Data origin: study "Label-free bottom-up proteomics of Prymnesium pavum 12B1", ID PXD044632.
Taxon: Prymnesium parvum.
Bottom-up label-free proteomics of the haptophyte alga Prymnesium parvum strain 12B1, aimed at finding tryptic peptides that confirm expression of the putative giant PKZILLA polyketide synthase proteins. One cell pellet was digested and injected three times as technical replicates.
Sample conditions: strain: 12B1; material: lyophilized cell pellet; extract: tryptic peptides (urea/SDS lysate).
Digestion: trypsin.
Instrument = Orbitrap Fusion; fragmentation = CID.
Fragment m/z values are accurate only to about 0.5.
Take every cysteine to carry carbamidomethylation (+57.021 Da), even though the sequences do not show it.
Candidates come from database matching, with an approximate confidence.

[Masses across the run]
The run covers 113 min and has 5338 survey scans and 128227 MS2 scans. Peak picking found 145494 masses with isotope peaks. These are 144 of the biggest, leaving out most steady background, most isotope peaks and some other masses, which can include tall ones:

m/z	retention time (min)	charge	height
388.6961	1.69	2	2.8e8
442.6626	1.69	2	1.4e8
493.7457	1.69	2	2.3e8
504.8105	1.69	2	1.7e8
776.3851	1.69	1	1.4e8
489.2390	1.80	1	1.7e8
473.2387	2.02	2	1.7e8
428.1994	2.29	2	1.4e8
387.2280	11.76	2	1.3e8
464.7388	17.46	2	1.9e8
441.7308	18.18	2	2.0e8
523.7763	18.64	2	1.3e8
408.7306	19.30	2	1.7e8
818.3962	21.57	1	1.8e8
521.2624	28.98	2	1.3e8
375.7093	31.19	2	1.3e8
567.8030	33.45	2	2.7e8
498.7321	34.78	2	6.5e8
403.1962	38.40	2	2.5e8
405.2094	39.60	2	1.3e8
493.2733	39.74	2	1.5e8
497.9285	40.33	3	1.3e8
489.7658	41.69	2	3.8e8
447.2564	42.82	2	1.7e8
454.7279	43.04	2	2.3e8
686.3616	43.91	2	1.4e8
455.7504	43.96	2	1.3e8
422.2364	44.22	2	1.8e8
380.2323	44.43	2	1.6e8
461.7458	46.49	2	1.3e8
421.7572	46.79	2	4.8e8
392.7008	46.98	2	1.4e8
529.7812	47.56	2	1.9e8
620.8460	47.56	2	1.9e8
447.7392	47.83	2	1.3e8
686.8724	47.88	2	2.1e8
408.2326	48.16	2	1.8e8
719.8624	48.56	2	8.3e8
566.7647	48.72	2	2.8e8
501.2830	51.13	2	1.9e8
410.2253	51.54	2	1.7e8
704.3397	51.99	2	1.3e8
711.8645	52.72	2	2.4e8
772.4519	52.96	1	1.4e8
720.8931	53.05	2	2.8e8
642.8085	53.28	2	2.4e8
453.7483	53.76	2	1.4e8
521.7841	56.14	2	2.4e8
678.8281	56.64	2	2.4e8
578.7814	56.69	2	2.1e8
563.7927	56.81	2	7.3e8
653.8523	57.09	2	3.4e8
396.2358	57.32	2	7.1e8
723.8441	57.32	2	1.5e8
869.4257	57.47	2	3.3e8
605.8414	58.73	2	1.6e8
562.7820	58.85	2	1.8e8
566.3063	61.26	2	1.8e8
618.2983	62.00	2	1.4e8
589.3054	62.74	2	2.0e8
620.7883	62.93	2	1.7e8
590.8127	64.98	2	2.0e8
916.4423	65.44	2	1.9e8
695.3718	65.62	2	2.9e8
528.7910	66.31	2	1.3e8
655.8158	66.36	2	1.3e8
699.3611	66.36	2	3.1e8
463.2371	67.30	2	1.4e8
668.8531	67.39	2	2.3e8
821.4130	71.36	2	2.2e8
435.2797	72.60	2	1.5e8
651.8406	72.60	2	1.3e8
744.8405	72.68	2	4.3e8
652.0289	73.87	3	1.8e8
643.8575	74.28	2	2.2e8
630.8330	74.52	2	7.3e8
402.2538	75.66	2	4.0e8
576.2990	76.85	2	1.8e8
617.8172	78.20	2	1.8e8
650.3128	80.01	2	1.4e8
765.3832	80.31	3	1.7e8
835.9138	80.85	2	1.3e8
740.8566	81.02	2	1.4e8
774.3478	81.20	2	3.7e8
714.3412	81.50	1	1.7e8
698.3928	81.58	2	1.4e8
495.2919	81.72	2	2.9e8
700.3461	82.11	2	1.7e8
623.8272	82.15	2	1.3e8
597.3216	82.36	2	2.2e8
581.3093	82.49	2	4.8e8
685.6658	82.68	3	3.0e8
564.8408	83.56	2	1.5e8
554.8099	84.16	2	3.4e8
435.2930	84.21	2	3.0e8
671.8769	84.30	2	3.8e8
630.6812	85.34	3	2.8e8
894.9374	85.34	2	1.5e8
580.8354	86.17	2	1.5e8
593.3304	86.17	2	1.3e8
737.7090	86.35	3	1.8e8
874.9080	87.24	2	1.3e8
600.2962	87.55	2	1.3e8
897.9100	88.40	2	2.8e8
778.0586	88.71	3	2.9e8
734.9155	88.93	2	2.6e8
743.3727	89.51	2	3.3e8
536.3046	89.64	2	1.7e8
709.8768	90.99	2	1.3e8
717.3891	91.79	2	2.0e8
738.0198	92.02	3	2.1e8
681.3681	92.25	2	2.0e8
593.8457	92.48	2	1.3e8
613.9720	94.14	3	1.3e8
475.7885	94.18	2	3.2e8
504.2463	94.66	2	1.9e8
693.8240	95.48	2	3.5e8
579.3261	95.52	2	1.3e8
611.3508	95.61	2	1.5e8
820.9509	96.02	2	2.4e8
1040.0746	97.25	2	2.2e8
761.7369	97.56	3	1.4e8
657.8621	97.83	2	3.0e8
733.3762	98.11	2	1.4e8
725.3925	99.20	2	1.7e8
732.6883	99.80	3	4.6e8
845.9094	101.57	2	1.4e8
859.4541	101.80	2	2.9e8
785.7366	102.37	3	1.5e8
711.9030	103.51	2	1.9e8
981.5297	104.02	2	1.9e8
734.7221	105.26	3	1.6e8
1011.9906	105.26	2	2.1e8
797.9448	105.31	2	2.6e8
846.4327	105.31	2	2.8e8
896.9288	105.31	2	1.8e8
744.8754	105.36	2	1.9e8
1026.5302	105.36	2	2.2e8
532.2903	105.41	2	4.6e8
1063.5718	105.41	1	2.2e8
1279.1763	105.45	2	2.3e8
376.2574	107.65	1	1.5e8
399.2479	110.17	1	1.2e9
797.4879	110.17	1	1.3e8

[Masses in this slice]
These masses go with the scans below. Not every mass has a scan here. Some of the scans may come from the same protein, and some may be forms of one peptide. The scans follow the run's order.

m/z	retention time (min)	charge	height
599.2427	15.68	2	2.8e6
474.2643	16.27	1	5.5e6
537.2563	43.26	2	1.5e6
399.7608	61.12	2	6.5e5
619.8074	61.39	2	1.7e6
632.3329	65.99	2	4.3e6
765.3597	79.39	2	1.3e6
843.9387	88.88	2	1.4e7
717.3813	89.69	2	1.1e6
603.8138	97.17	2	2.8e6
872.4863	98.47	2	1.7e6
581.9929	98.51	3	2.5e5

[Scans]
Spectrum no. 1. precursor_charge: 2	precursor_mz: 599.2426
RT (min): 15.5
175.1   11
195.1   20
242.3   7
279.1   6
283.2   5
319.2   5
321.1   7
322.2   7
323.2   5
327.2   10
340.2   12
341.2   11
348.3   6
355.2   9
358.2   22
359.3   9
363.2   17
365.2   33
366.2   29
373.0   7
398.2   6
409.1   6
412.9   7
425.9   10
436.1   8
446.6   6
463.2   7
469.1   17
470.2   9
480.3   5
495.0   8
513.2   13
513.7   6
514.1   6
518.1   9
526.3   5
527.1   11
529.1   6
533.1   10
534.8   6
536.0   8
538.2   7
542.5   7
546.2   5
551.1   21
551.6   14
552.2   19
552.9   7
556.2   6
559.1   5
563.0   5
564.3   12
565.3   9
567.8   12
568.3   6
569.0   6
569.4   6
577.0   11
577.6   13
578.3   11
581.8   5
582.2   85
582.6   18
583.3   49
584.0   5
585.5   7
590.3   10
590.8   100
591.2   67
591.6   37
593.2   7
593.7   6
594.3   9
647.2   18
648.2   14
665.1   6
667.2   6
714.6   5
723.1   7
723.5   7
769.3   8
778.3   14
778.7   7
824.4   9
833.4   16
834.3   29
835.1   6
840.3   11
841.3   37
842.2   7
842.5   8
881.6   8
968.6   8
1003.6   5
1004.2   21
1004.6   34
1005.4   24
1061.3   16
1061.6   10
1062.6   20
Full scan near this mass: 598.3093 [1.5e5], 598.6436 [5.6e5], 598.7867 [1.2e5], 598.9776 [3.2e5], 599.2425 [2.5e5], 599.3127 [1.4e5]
Proposed peptide: HGYSSDADSMK
Probability: 99%
Source protein: Peptidase C14 caspase domain-containing protein (AB1Y20_017127, A0AB34IBU0)
Annotated peaks:
b2	195.1
b3-H2O	340.2
y3-NH3	348.3
b3	358.2
y3	365.2
y4-NH3	463.2
y4	480.3
y5	551.1
precursor-H2O 2+	590.3
precursor-NH3 2+	591.2
b6	647.2
b8	833.4
y8	840.3

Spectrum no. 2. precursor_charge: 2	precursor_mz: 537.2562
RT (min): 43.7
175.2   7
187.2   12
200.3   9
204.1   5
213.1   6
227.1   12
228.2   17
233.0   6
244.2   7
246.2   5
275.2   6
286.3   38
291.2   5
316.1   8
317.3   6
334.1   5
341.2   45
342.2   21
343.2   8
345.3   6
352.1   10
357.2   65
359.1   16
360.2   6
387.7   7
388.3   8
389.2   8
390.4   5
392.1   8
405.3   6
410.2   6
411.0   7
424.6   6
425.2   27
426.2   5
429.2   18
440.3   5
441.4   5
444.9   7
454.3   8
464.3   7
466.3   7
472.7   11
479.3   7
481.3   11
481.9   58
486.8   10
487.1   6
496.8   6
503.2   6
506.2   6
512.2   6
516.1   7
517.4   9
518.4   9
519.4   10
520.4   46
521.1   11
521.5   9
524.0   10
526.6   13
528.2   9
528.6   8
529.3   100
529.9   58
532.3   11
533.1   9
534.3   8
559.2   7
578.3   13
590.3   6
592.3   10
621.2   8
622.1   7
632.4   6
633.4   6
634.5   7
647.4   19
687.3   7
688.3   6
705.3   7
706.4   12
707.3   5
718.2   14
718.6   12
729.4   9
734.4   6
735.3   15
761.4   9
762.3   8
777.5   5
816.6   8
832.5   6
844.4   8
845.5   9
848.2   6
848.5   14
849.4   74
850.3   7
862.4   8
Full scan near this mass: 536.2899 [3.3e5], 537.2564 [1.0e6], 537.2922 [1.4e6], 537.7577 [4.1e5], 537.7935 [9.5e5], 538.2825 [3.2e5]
Proposed peptide: not identified

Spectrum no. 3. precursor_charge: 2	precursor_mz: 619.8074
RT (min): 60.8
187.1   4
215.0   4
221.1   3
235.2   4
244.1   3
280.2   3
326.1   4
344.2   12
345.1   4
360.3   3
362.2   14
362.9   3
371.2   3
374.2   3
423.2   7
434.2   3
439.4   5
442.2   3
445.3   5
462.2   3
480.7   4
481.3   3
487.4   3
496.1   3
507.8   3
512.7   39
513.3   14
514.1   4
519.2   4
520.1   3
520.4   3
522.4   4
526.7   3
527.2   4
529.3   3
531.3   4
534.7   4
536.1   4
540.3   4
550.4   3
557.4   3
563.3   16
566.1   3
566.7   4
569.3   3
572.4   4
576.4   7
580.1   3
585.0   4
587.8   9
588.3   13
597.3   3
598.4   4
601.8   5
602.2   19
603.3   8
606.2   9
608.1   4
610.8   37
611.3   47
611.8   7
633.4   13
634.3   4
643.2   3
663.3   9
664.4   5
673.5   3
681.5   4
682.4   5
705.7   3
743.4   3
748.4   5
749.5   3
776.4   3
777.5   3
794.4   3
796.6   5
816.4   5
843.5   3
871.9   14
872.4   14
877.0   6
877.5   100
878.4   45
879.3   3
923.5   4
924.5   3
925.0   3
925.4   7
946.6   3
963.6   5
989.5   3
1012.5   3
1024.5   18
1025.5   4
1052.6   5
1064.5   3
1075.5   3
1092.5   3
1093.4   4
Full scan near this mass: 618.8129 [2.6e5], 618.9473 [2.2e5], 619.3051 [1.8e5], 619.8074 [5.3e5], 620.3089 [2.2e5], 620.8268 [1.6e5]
Proposed peptide: ITM[+15.9949]PM[+15.9949]PIFEK
Probability: 99%
Source protein: Sugar phosphate transporter domain-containing protein (AB1Y20_005211, A0AB34J576)
Annotated peaks:
a2	187.1
b3-H2O	344.2
b3	362.2
y3	423.2
y8 2+	512.7
y9 2+	563.3
b5-H2O	588.3
b5	606.2
precursor-H2O 2+	611.3
y5	633.4
y5 iso1	634.3
b7	816.4
y7	877.5
y7 iso1	878.4
y8	1024.5
y8 iso1	1025.5
b9	1092.5

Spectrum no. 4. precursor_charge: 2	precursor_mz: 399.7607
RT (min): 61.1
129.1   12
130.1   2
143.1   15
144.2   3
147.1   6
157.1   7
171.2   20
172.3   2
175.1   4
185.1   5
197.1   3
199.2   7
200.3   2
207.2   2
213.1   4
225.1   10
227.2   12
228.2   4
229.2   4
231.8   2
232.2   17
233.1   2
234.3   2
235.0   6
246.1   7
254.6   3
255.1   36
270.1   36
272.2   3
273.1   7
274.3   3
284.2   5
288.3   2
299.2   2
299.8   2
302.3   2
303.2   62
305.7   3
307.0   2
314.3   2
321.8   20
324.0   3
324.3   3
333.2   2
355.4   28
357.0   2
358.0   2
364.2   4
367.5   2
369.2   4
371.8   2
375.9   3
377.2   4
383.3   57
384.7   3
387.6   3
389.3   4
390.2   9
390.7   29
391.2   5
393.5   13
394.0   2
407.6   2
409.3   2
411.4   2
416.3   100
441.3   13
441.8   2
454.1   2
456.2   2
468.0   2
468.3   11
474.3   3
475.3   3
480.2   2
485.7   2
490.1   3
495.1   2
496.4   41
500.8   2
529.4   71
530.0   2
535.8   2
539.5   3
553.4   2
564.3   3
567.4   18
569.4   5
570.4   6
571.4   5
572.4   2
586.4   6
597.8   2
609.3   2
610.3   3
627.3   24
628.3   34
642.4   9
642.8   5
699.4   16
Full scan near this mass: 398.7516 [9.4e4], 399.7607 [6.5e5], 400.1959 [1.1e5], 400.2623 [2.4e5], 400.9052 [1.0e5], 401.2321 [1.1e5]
Proposed peptide: VGLLIAGR
Probability: 95%
Source protein: Major facilitator superfamily (MFS) profile domain-containing protein (AB1Y20_023661, A0AB34JEH1)
Annotated peaks:
a2	129.1
y1	175.1
y2	232.2
b3	270.1
y3	303.2
y6 2+	321.8
b4	383.3
precursor-H2O 2+	390.7
y4	416.3
a5	468.3
b5	496.4
y5	529.4
b6	567.4
y6	642.4
y7	699.4

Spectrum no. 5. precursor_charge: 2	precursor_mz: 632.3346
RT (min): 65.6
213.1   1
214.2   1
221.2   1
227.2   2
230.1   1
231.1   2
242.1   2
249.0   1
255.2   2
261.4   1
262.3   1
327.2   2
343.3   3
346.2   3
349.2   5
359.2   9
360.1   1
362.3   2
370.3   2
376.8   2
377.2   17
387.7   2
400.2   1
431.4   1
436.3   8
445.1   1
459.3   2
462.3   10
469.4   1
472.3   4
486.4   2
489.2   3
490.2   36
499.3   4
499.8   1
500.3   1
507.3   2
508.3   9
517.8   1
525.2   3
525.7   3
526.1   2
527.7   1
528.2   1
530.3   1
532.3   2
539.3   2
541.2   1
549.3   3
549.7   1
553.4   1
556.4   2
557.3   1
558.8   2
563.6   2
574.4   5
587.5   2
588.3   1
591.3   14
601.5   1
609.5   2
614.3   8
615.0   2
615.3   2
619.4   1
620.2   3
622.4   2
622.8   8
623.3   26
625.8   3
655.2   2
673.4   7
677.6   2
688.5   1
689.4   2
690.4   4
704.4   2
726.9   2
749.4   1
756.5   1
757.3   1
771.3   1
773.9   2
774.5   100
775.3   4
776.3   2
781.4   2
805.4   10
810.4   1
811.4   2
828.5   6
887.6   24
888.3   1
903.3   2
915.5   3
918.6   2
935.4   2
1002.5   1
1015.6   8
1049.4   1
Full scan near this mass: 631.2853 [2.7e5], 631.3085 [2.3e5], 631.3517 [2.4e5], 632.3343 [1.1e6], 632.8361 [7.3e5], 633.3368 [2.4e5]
Proposed peptide: FTQLPQLSSSR
Probability: 99%
Source protein: Peptidase C14 caspase domain-containing protein (AB1Y20_017127, A0AB34IBU0)
Annotated peaks:
b3-H2O	359.2
b3-H2O iso1	360.1
b3	377.2
y4	436.3
a4	462.3
b4-H2O	472.3
b4	490.2
y9 2+	508.3
y5	549.3
precursor-H2O 2+	623.3
y7	774.5
y7 iso1	775.3
b7	828.5
y8	887.6
b8	915.5
y9	1015.6

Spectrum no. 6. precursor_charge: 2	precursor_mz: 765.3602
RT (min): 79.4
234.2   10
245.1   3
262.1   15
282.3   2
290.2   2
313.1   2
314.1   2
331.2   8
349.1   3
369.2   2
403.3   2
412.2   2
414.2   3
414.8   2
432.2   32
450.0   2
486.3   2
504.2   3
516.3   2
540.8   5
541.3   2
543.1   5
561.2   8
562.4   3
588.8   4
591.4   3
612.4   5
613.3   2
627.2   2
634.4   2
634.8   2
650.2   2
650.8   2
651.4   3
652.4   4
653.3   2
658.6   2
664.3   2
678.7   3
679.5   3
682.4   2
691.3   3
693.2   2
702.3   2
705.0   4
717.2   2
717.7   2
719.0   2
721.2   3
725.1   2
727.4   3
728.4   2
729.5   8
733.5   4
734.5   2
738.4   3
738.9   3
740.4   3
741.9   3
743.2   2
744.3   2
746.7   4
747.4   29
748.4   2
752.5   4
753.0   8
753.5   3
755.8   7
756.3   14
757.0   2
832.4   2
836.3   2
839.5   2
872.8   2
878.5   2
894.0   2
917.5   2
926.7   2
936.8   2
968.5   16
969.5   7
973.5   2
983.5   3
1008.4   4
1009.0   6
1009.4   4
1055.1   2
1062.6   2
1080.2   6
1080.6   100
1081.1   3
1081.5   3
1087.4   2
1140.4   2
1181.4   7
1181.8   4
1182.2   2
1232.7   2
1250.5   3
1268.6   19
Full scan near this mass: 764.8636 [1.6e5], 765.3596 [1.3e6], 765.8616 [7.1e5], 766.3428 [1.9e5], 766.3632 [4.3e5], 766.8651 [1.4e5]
Proposed peptide: NFSTPGSSTFTLDR
Probability: 99%
Source protein: Major facilitator superfamily (MFS) profile domain-containing protein (AB1Y20_023661, A0AB34JEH1)
Annotated peaks:
a2	234.2
b2-NH3	245.1
b2	262.1
b3-H2O	331.2
b3	349.1
y3	403.3
b4-H2O	432.2
y4	504.2
y5-NH3	634.4
y5	651.4
b7	691.3
y6	752.5
precursor-H2O 2+	756.3
y7	839.5
y9	983.5
b10-H2O	1008.4
y10-H2O	1062.6
y10	1080.6
y12	1268.6

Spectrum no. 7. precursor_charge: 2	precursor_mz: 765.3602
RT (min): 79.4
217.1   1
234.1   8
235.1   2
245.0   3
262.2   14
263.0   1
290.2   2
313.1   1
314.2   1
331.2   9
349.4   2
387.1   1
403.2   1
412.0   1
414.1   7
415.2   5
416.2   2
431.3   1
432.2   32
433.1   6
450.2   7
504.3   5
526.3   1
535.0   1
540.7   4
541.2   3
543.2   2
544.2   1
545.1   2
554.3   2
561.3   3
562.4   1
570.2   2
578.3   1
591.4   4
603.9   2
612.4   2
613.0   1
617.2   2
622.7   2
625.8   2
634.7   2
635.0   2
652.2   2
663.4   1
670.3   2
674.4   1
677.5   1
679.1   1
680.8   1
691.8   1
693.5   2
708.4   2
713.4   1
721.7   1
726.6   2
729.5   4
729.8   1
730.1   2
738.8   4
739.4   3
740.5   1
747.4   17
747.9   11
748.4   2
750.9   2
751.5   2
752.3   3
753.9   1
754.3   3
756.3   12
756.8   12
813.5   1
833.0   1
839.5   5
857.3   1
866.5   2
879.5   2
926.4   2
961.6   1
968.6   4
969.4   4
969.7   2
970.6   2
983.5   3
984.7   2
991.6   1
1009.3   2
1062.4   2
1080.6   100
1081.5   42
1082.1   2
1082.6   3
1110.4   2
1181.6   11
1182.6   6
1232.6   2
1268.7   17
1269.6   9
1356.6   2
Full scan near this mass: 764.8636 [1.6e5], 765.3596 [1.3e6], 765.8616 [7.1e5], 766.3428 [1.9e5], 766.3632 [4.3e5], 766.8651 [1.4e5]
The same precursor as scan 6 and at about the same time. Recurring here: that scan's b2, y4, y6, y7, y9, y10 and y12.
Proposed peptide: NFSTPGSSTFTLDR
Probability: 99%
Source protein: Major facilitator superfamily (MFS) profile domain-containing protein (AB1Y20_023661, A0AB34JEH1)
Annotated peaks:
a2	234.1
b2-NH3	245.0
b2	262.2
b3-H2O	331.2
b4-H2O	432.2
b4	450.2
y4	504.3
y11 2+	591.4
y13 2+	708.4
y6	752.3
precursor-H2O 2+	756.3
y7	839.5
y8	926.4
y9	983.5
y9 iso1	984.7
y10	1080.6
y10 iso1	1081.5
y11	1181.6
y11 iso1	1182.6
y12	1268.7
y12 iso1	1269.6

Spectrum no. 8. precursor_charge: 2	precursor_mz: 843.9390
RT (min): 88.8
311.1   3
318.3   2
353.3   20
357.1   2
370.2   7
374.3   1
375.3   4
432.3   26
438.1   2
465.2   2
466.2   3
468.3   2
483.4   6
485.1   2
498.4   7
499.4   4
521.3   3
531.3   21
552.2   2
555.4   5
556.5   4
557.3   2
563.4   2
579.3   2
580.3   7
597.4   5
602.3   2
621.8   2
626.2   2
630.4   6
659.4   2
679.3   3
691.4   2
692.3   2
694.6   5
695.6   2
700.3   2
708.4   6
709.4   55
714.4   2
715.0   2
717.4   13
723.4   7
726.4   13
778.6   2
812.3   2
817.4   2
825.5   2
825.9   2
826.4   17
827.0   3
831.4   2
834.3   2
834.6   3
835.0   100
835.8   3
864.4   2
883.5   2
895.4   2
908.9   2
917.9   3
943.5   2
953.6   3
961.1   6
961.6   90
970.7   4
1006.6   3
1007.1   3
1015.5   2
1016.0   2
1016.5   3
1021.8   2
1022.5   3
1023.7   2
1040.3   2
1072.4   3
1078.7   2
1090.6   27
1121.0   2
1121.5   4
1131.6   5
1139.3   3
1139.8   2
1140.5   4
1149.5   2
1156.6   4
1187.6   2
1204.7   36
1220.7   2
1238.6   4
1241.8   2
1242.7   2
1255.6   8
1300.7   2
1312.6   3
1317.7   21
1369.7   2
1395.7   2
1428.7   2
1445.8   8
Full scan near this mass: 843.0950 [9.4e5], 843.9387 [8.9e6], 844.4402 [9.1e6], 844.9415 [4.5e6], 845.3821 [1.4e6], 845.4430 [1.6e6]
Proposed peptide: QLQLNEPFSVVGGGGGK
Probability: 99%
Source protein: Peptidase C14 caspase domain-containing protein (AB1Y20_017127, A0AB34IBU0)
Annotated peaks:
b3-NH3	353.3
b3	370.2
y5	375.3
y6	432.3
b4-NH3	466.2
b4	483.4
y7	531.3
b5-H2O	579.3
b5-NH3	580.3
b5	597.4
y8	630.4
y14 2+	659.4
b6-H2O	708.4
b6-NH3	709.4
y9	717.4
y15 2+	723.4
b6	726.4
precursor-H2O 2+	835.0
b8-NH3	953.6
y11	961.6
b8	970.7
y12	1090.6
b10	1156.6
y13-NH3	1187.6
y13	1204.7
b11-NH3	1238.6
b11	1255.6
b12	1312.6
y14	1317.7
y15	1445.8

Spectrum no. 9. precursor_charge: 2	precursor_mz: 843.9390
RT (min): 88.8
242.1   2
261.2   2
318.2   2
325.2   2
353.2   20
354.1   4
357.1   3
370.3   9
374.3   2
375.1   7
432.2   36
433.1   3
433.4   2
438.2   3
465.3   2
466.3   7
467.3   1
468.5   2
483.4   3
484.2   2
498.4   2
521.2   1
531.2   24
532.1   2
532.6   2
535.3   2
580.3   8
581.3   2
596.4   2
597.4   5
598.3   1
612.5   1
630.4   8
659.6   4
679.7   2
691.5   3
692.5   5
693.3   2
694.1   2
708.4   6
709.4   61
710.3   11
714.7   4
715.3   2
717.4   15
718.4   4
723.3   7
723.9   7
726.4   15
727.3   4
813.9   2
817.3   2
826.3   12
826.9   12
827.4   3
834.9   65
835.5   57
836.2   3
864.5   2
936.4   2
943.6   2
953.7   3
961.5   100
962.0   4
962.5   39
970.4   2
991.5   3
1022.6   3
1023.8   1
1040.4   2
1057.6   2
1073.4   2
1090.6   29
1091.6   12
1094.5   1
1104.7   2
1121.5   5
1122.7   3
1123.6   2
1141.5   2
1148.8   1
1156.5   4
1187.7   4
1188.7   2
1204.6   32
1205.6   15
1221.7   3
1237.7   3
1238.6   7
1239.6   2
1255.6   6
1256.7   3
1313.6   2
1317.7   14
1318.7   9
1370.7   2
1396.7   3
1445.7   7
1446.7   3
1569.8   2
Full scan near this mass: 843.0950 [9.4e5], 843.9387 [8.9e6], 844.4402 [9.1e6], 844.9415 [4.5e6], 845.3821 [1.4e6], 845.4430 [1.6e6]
The same precursor as scan 8 and at about the same time. The peaks in common include that scan's y8, y9, y11, y12, y13, y14, y15 and y15 2+.
Proposed peptide: QLQLNEPFSVVGGGGGK
Probability: 99%
Source protein: Peptidase C14 caspase domain-containing protein (AB1Y20_017127, A0AB34IBU0)
Annotated peaks:
y4	318.2
b3-NH3	353.2
b3-NH3 iso1	354.1
y5-H2O	357.1
b3	370.3
y5	375.1
y6	432.2
y6 iso1	433.1
b4-H2O	465.3
b4-NH3	466.3
b4-NH3 iso1	467.3
b4	483.4
y7	531.2
y7 iso1	532.1
b5-NH3	580.3
b5-NH3 iso1	581.3
b5	597.4
b5 iso1	598.3
y8	630.4
b6-H2O	708.4
b6-NH3	709.4
b6-NH3 iso1	710.3
y9	717.4
y9 iso1	718.4
y15 2+	723.3
b6	726.4
b6 iso1	727.3
precursor-H2O 2+	834.9
y11-H2O	943.6
y11	961.5
b8	970.4
b9	1057.6
y12	1090.6
y12 iso1	1091.6
b10	1156.5
y13-NH3	1187.7
y13-NH3 iso1	1188.7
y13	1204.6
y13 iso1	1205.6
b11-H2O	1237.7
b11-NH3	1238.6
b11-NH3 iso1	1239.6
b11	1255.6
b11 iso1	1256.7
y14	1317.7
y14 iso1	1318.7
y15	1445.7
y15 iso1	1446.7

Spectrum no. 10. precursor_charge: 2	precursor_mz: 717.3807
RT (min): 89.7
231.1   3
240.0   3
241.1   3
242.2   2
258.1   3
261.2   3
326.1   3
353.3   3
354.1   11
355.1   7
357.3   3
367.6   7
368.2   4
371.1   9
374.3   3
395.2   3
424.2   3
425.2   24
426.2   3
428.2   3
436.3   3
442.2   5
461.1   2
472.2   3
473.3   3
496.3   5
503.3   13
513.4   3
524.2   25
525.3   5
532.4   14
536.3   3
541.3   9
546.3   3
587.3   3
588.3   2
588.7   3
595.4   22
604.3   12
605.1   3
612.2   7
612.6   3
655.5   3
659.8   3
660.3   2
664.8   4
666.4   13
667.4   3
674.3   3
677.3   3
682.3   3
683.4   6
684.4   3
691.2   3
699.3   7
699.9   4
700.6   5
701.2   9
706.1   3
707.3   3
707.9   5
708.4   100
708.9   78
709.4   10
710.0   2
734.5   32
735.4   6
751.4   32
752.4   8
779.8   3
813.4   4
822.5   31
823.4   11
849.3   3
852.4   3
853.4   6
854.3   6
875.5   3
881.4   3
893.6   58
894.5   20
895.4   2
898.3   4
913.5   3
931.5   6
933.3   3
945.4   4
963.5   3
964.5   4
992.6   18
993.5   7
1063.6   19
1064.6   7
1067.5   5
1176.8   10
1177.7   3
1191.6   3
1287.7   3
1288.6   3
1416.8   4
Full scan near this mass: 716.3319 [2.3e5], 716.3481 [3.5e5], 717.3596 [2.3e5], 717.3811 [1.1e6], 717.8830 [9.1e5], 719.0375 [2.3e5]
Proposed peptide: QEIAVAAFTELNK
Probability: 99%
Source protein: Peptidase C14 caspase domain-containing protein (AB1Y20_017127, A0AB34IBU0)
Annotated peaks:
b2-H2O	240.0
b2	258.1
y2	261.2
b3-H2O	353.3
b3-NH3	354.1
y3-NH3	357.3
b3	371.1
y3	374.3
b4-H2O	424.2
b4-NH3	425.2
b4-NH3 iso1	426.2
b4	442.2
y4	503.3
a5	513.4
b5-NH3	524.2
b5-NH3 iso1	525.3
y10 2+	532.4
b5	541.3
y5-NH3	587.3
b6-NH3	595.4
y5	604.3
y5 iso1	605.1
b7-NH3	666.4
b7-NH3 iso1	667.4
b7	683.4
b7 iso1	684.4
precursor-H2O 2+	708.4
y6-NH3	734.5
y6-NH3 iso1	735.4
y6	751.4
y6 iso1	752.4
b8-NH3	813.4
y7	822.5
y7 iso1	823.4
y8-H2O	875.5
y8	893.6
y8 iso1	894.5
b9-H2O	913.5
b9	931.5
y9	992.6
y9 iso1	993.5
y10	1063.6
y10 iso1	1064.6
y11	1176.8
y11 iso1	1177.7

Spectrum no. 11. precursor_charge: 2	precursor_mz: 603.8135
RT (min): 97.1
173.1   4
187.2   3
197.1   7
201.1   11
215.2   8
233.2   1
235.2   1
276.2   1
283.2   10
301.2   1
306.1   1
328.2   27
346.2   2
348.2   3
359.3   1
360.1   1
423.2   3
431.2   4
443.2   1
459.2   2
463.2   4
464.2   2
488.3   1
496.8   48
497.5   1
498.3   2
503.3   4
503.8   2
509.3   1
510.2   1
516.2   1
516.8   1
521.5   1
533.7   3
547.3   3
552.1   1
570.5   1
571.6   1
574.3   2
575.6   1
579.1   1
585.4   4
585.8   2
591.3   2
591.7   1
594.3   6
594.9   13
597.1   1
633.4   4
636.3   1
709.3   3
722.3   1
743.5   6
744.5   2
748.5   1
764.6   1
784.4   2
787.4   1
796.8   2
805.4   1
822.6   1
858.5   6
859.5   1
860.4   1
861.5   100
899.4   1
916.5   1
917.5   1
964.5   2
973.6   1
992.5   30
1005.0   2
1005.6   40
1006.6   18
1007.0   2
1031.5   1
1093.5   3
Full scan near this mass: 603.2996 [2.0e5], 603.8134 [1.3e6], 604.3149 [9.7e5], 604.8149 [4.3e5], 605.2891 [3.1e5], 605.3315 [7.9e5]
Relative to scan 3, this peptide measures about 31.99 Da lighter. The peaks in common include scan 3's y3 and y5. Shifted by that mass, divided by the ion's charge: scan 3's b7 to 784.4, y8 to 992.5, y8 2+ to 496.8, y9 2+ to 547.3.
Proposed peptide: ITMPMPIFEK
Probability: 99%
Source protein: Sugar phosphate transporter domain-containing protein (AB1Y20_005211, A0AB34J576)
Annotated peaks:
a2	187.2
b2-H2O	197.1
b2	215.2
b3-H2O	328.2
b3	346.2
y3	423.2
y7 2+	431.2
y8 2+	496.8
y9 2+	547.3
precursor-H2O 2+	594.9
y5	633.4
b7	784.4
y7	861.5
y8	992.5
y9	1093.5

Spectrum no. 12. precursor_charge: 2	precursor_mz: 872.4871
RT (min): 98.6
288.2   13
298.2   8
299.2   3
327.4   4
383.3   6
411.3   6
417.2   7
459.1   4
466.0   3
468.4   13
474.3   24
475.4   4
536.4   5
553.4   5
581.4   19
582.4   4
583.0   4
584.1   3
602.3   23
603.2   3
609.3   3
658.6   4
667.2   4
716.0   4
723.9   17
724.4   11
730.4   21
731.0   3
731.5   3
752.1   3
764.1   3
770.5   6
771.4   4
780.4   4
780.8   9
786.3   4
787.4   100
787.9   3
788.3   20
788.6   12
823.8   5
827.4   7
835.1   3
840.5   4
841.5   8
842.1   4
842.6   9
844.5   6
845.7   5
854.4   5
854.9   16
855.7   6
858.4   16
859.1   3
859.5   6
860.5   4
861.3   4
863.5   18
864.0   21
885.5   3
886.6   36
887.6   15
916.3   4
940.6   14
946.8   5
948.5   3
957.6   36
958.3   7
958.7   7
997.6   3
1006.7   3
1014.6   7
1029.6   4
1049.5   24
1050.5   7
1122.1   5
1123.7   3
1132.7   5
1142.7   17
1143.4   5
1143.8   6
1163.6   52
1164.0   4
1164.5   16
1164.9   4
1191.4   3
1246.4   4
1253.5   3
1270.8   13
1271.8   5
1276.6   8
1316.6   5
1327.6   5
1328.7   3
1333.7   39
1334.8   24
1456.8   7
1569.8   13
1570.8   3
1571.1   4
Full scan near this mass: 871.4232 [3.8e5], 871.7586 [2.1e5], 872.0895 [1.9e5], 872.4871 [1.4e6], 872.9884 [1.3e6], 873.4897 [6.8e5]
Proposed peptide: ALLIGINYVGQQGELR
Probability: 99%
Source protein: Peptidase C14 caspase domain-containing protein (AB1Y20_017127, A0AB34IBU0)
Annotated peaks:
y2	288.2
b3	298.2
a4	383.3
b4	411.3
y3	417.2
b5	468.4
y4	474.3
y4 iso1	475.4
a6	553.4
b6	581.4
y5	602.3
y5 iso1	603.2
y13 2+	723.9
y6	730.4
y14 2+	780.4
y7	787.4
b8-H2O	840.5
b8-NH3	841.5
b8	858.4
precursor-H2O 2+	863.5
y8	886.6
y8 iso1	887.6
b9-NH3	940.6
b9	957.6
b10-NH3	997.6
b10	1014.6
y9	1049.5
y9 iso1	1050.5
b11	1142.7
y10	1163.6
b12	1270.8
b12 iso1	1271.8
y11	1276.6
y12	1333.7
y12 iso1	1334.8
b14	1456.8
b15	1569.8
b15 iso1	1570.8

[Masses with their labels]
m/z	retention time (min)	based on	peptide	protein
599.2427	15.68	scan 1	HGYSSDADSMK	Peptidase C14 caspase domain-containing protein (A0AB34IBU0)
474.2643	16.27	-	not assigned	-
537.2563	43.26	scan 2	not assigned	-
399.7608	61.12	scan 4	VGLLIAGR	Major facilitator superfamily (MFS) profile domain-containing protein (A0AB34JEH1)
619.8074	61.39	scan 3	ITM[+15.9949]PM[+15.9949]PIFEK	Sugar phosphate transporter domain-containing protein (A0AB34J576)
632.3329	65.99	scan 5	FTQLPQLSSSR	Peptidase C14 caspase domain-containing protein (A0AB34IBU0)
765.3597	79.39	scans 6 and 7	NFSTPGSSTFTLDR	Major facilitator superfamily (MFS) profile domain-containing protein (A0AB34JEH1)
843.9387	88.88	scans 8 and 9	QLQLNEPFSVVGGGGGK	Peptidase C14 caspase domain-containing protein (A0AB34IBU0)
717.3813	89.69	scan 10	QEIAVAAFTELNK	Peptidase C14 caspase domain-containing protein (A0AB34IBU0)
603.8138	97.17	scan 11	ITMPMPIFEK	Sugar phosphate transporter domain-containing protein (A0AB34J576)
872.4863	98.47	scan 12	ALLIGINYVGQQGELR	Peptidase C14 caspase domain-containing protein (A0AB34IBU0)
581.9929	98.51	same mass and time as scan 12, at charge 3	ALLIGINYVGQQGELR	Peptidase C14 caspase domain-containing protein (A0AB34IBU0)

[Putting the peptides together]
- Scans 1, 5, 8, 9, 10 and 12: 5 peptides of Peptidase C14 caspase domain-containing protein (AB1Y20_017127, A0AB34IBU0). These scans cover residues 124-151, 154-169, 185-195 and 350-362 of its 379 residues.
- Scans 4, 6 and 7: 2 peptides of Major facilitator superfamily (MFS) profile domain-containing protein (AB1Y20_023661, A0AB34JEH1). These scans cover residues 4-17 and 223-230 of its 625 residues.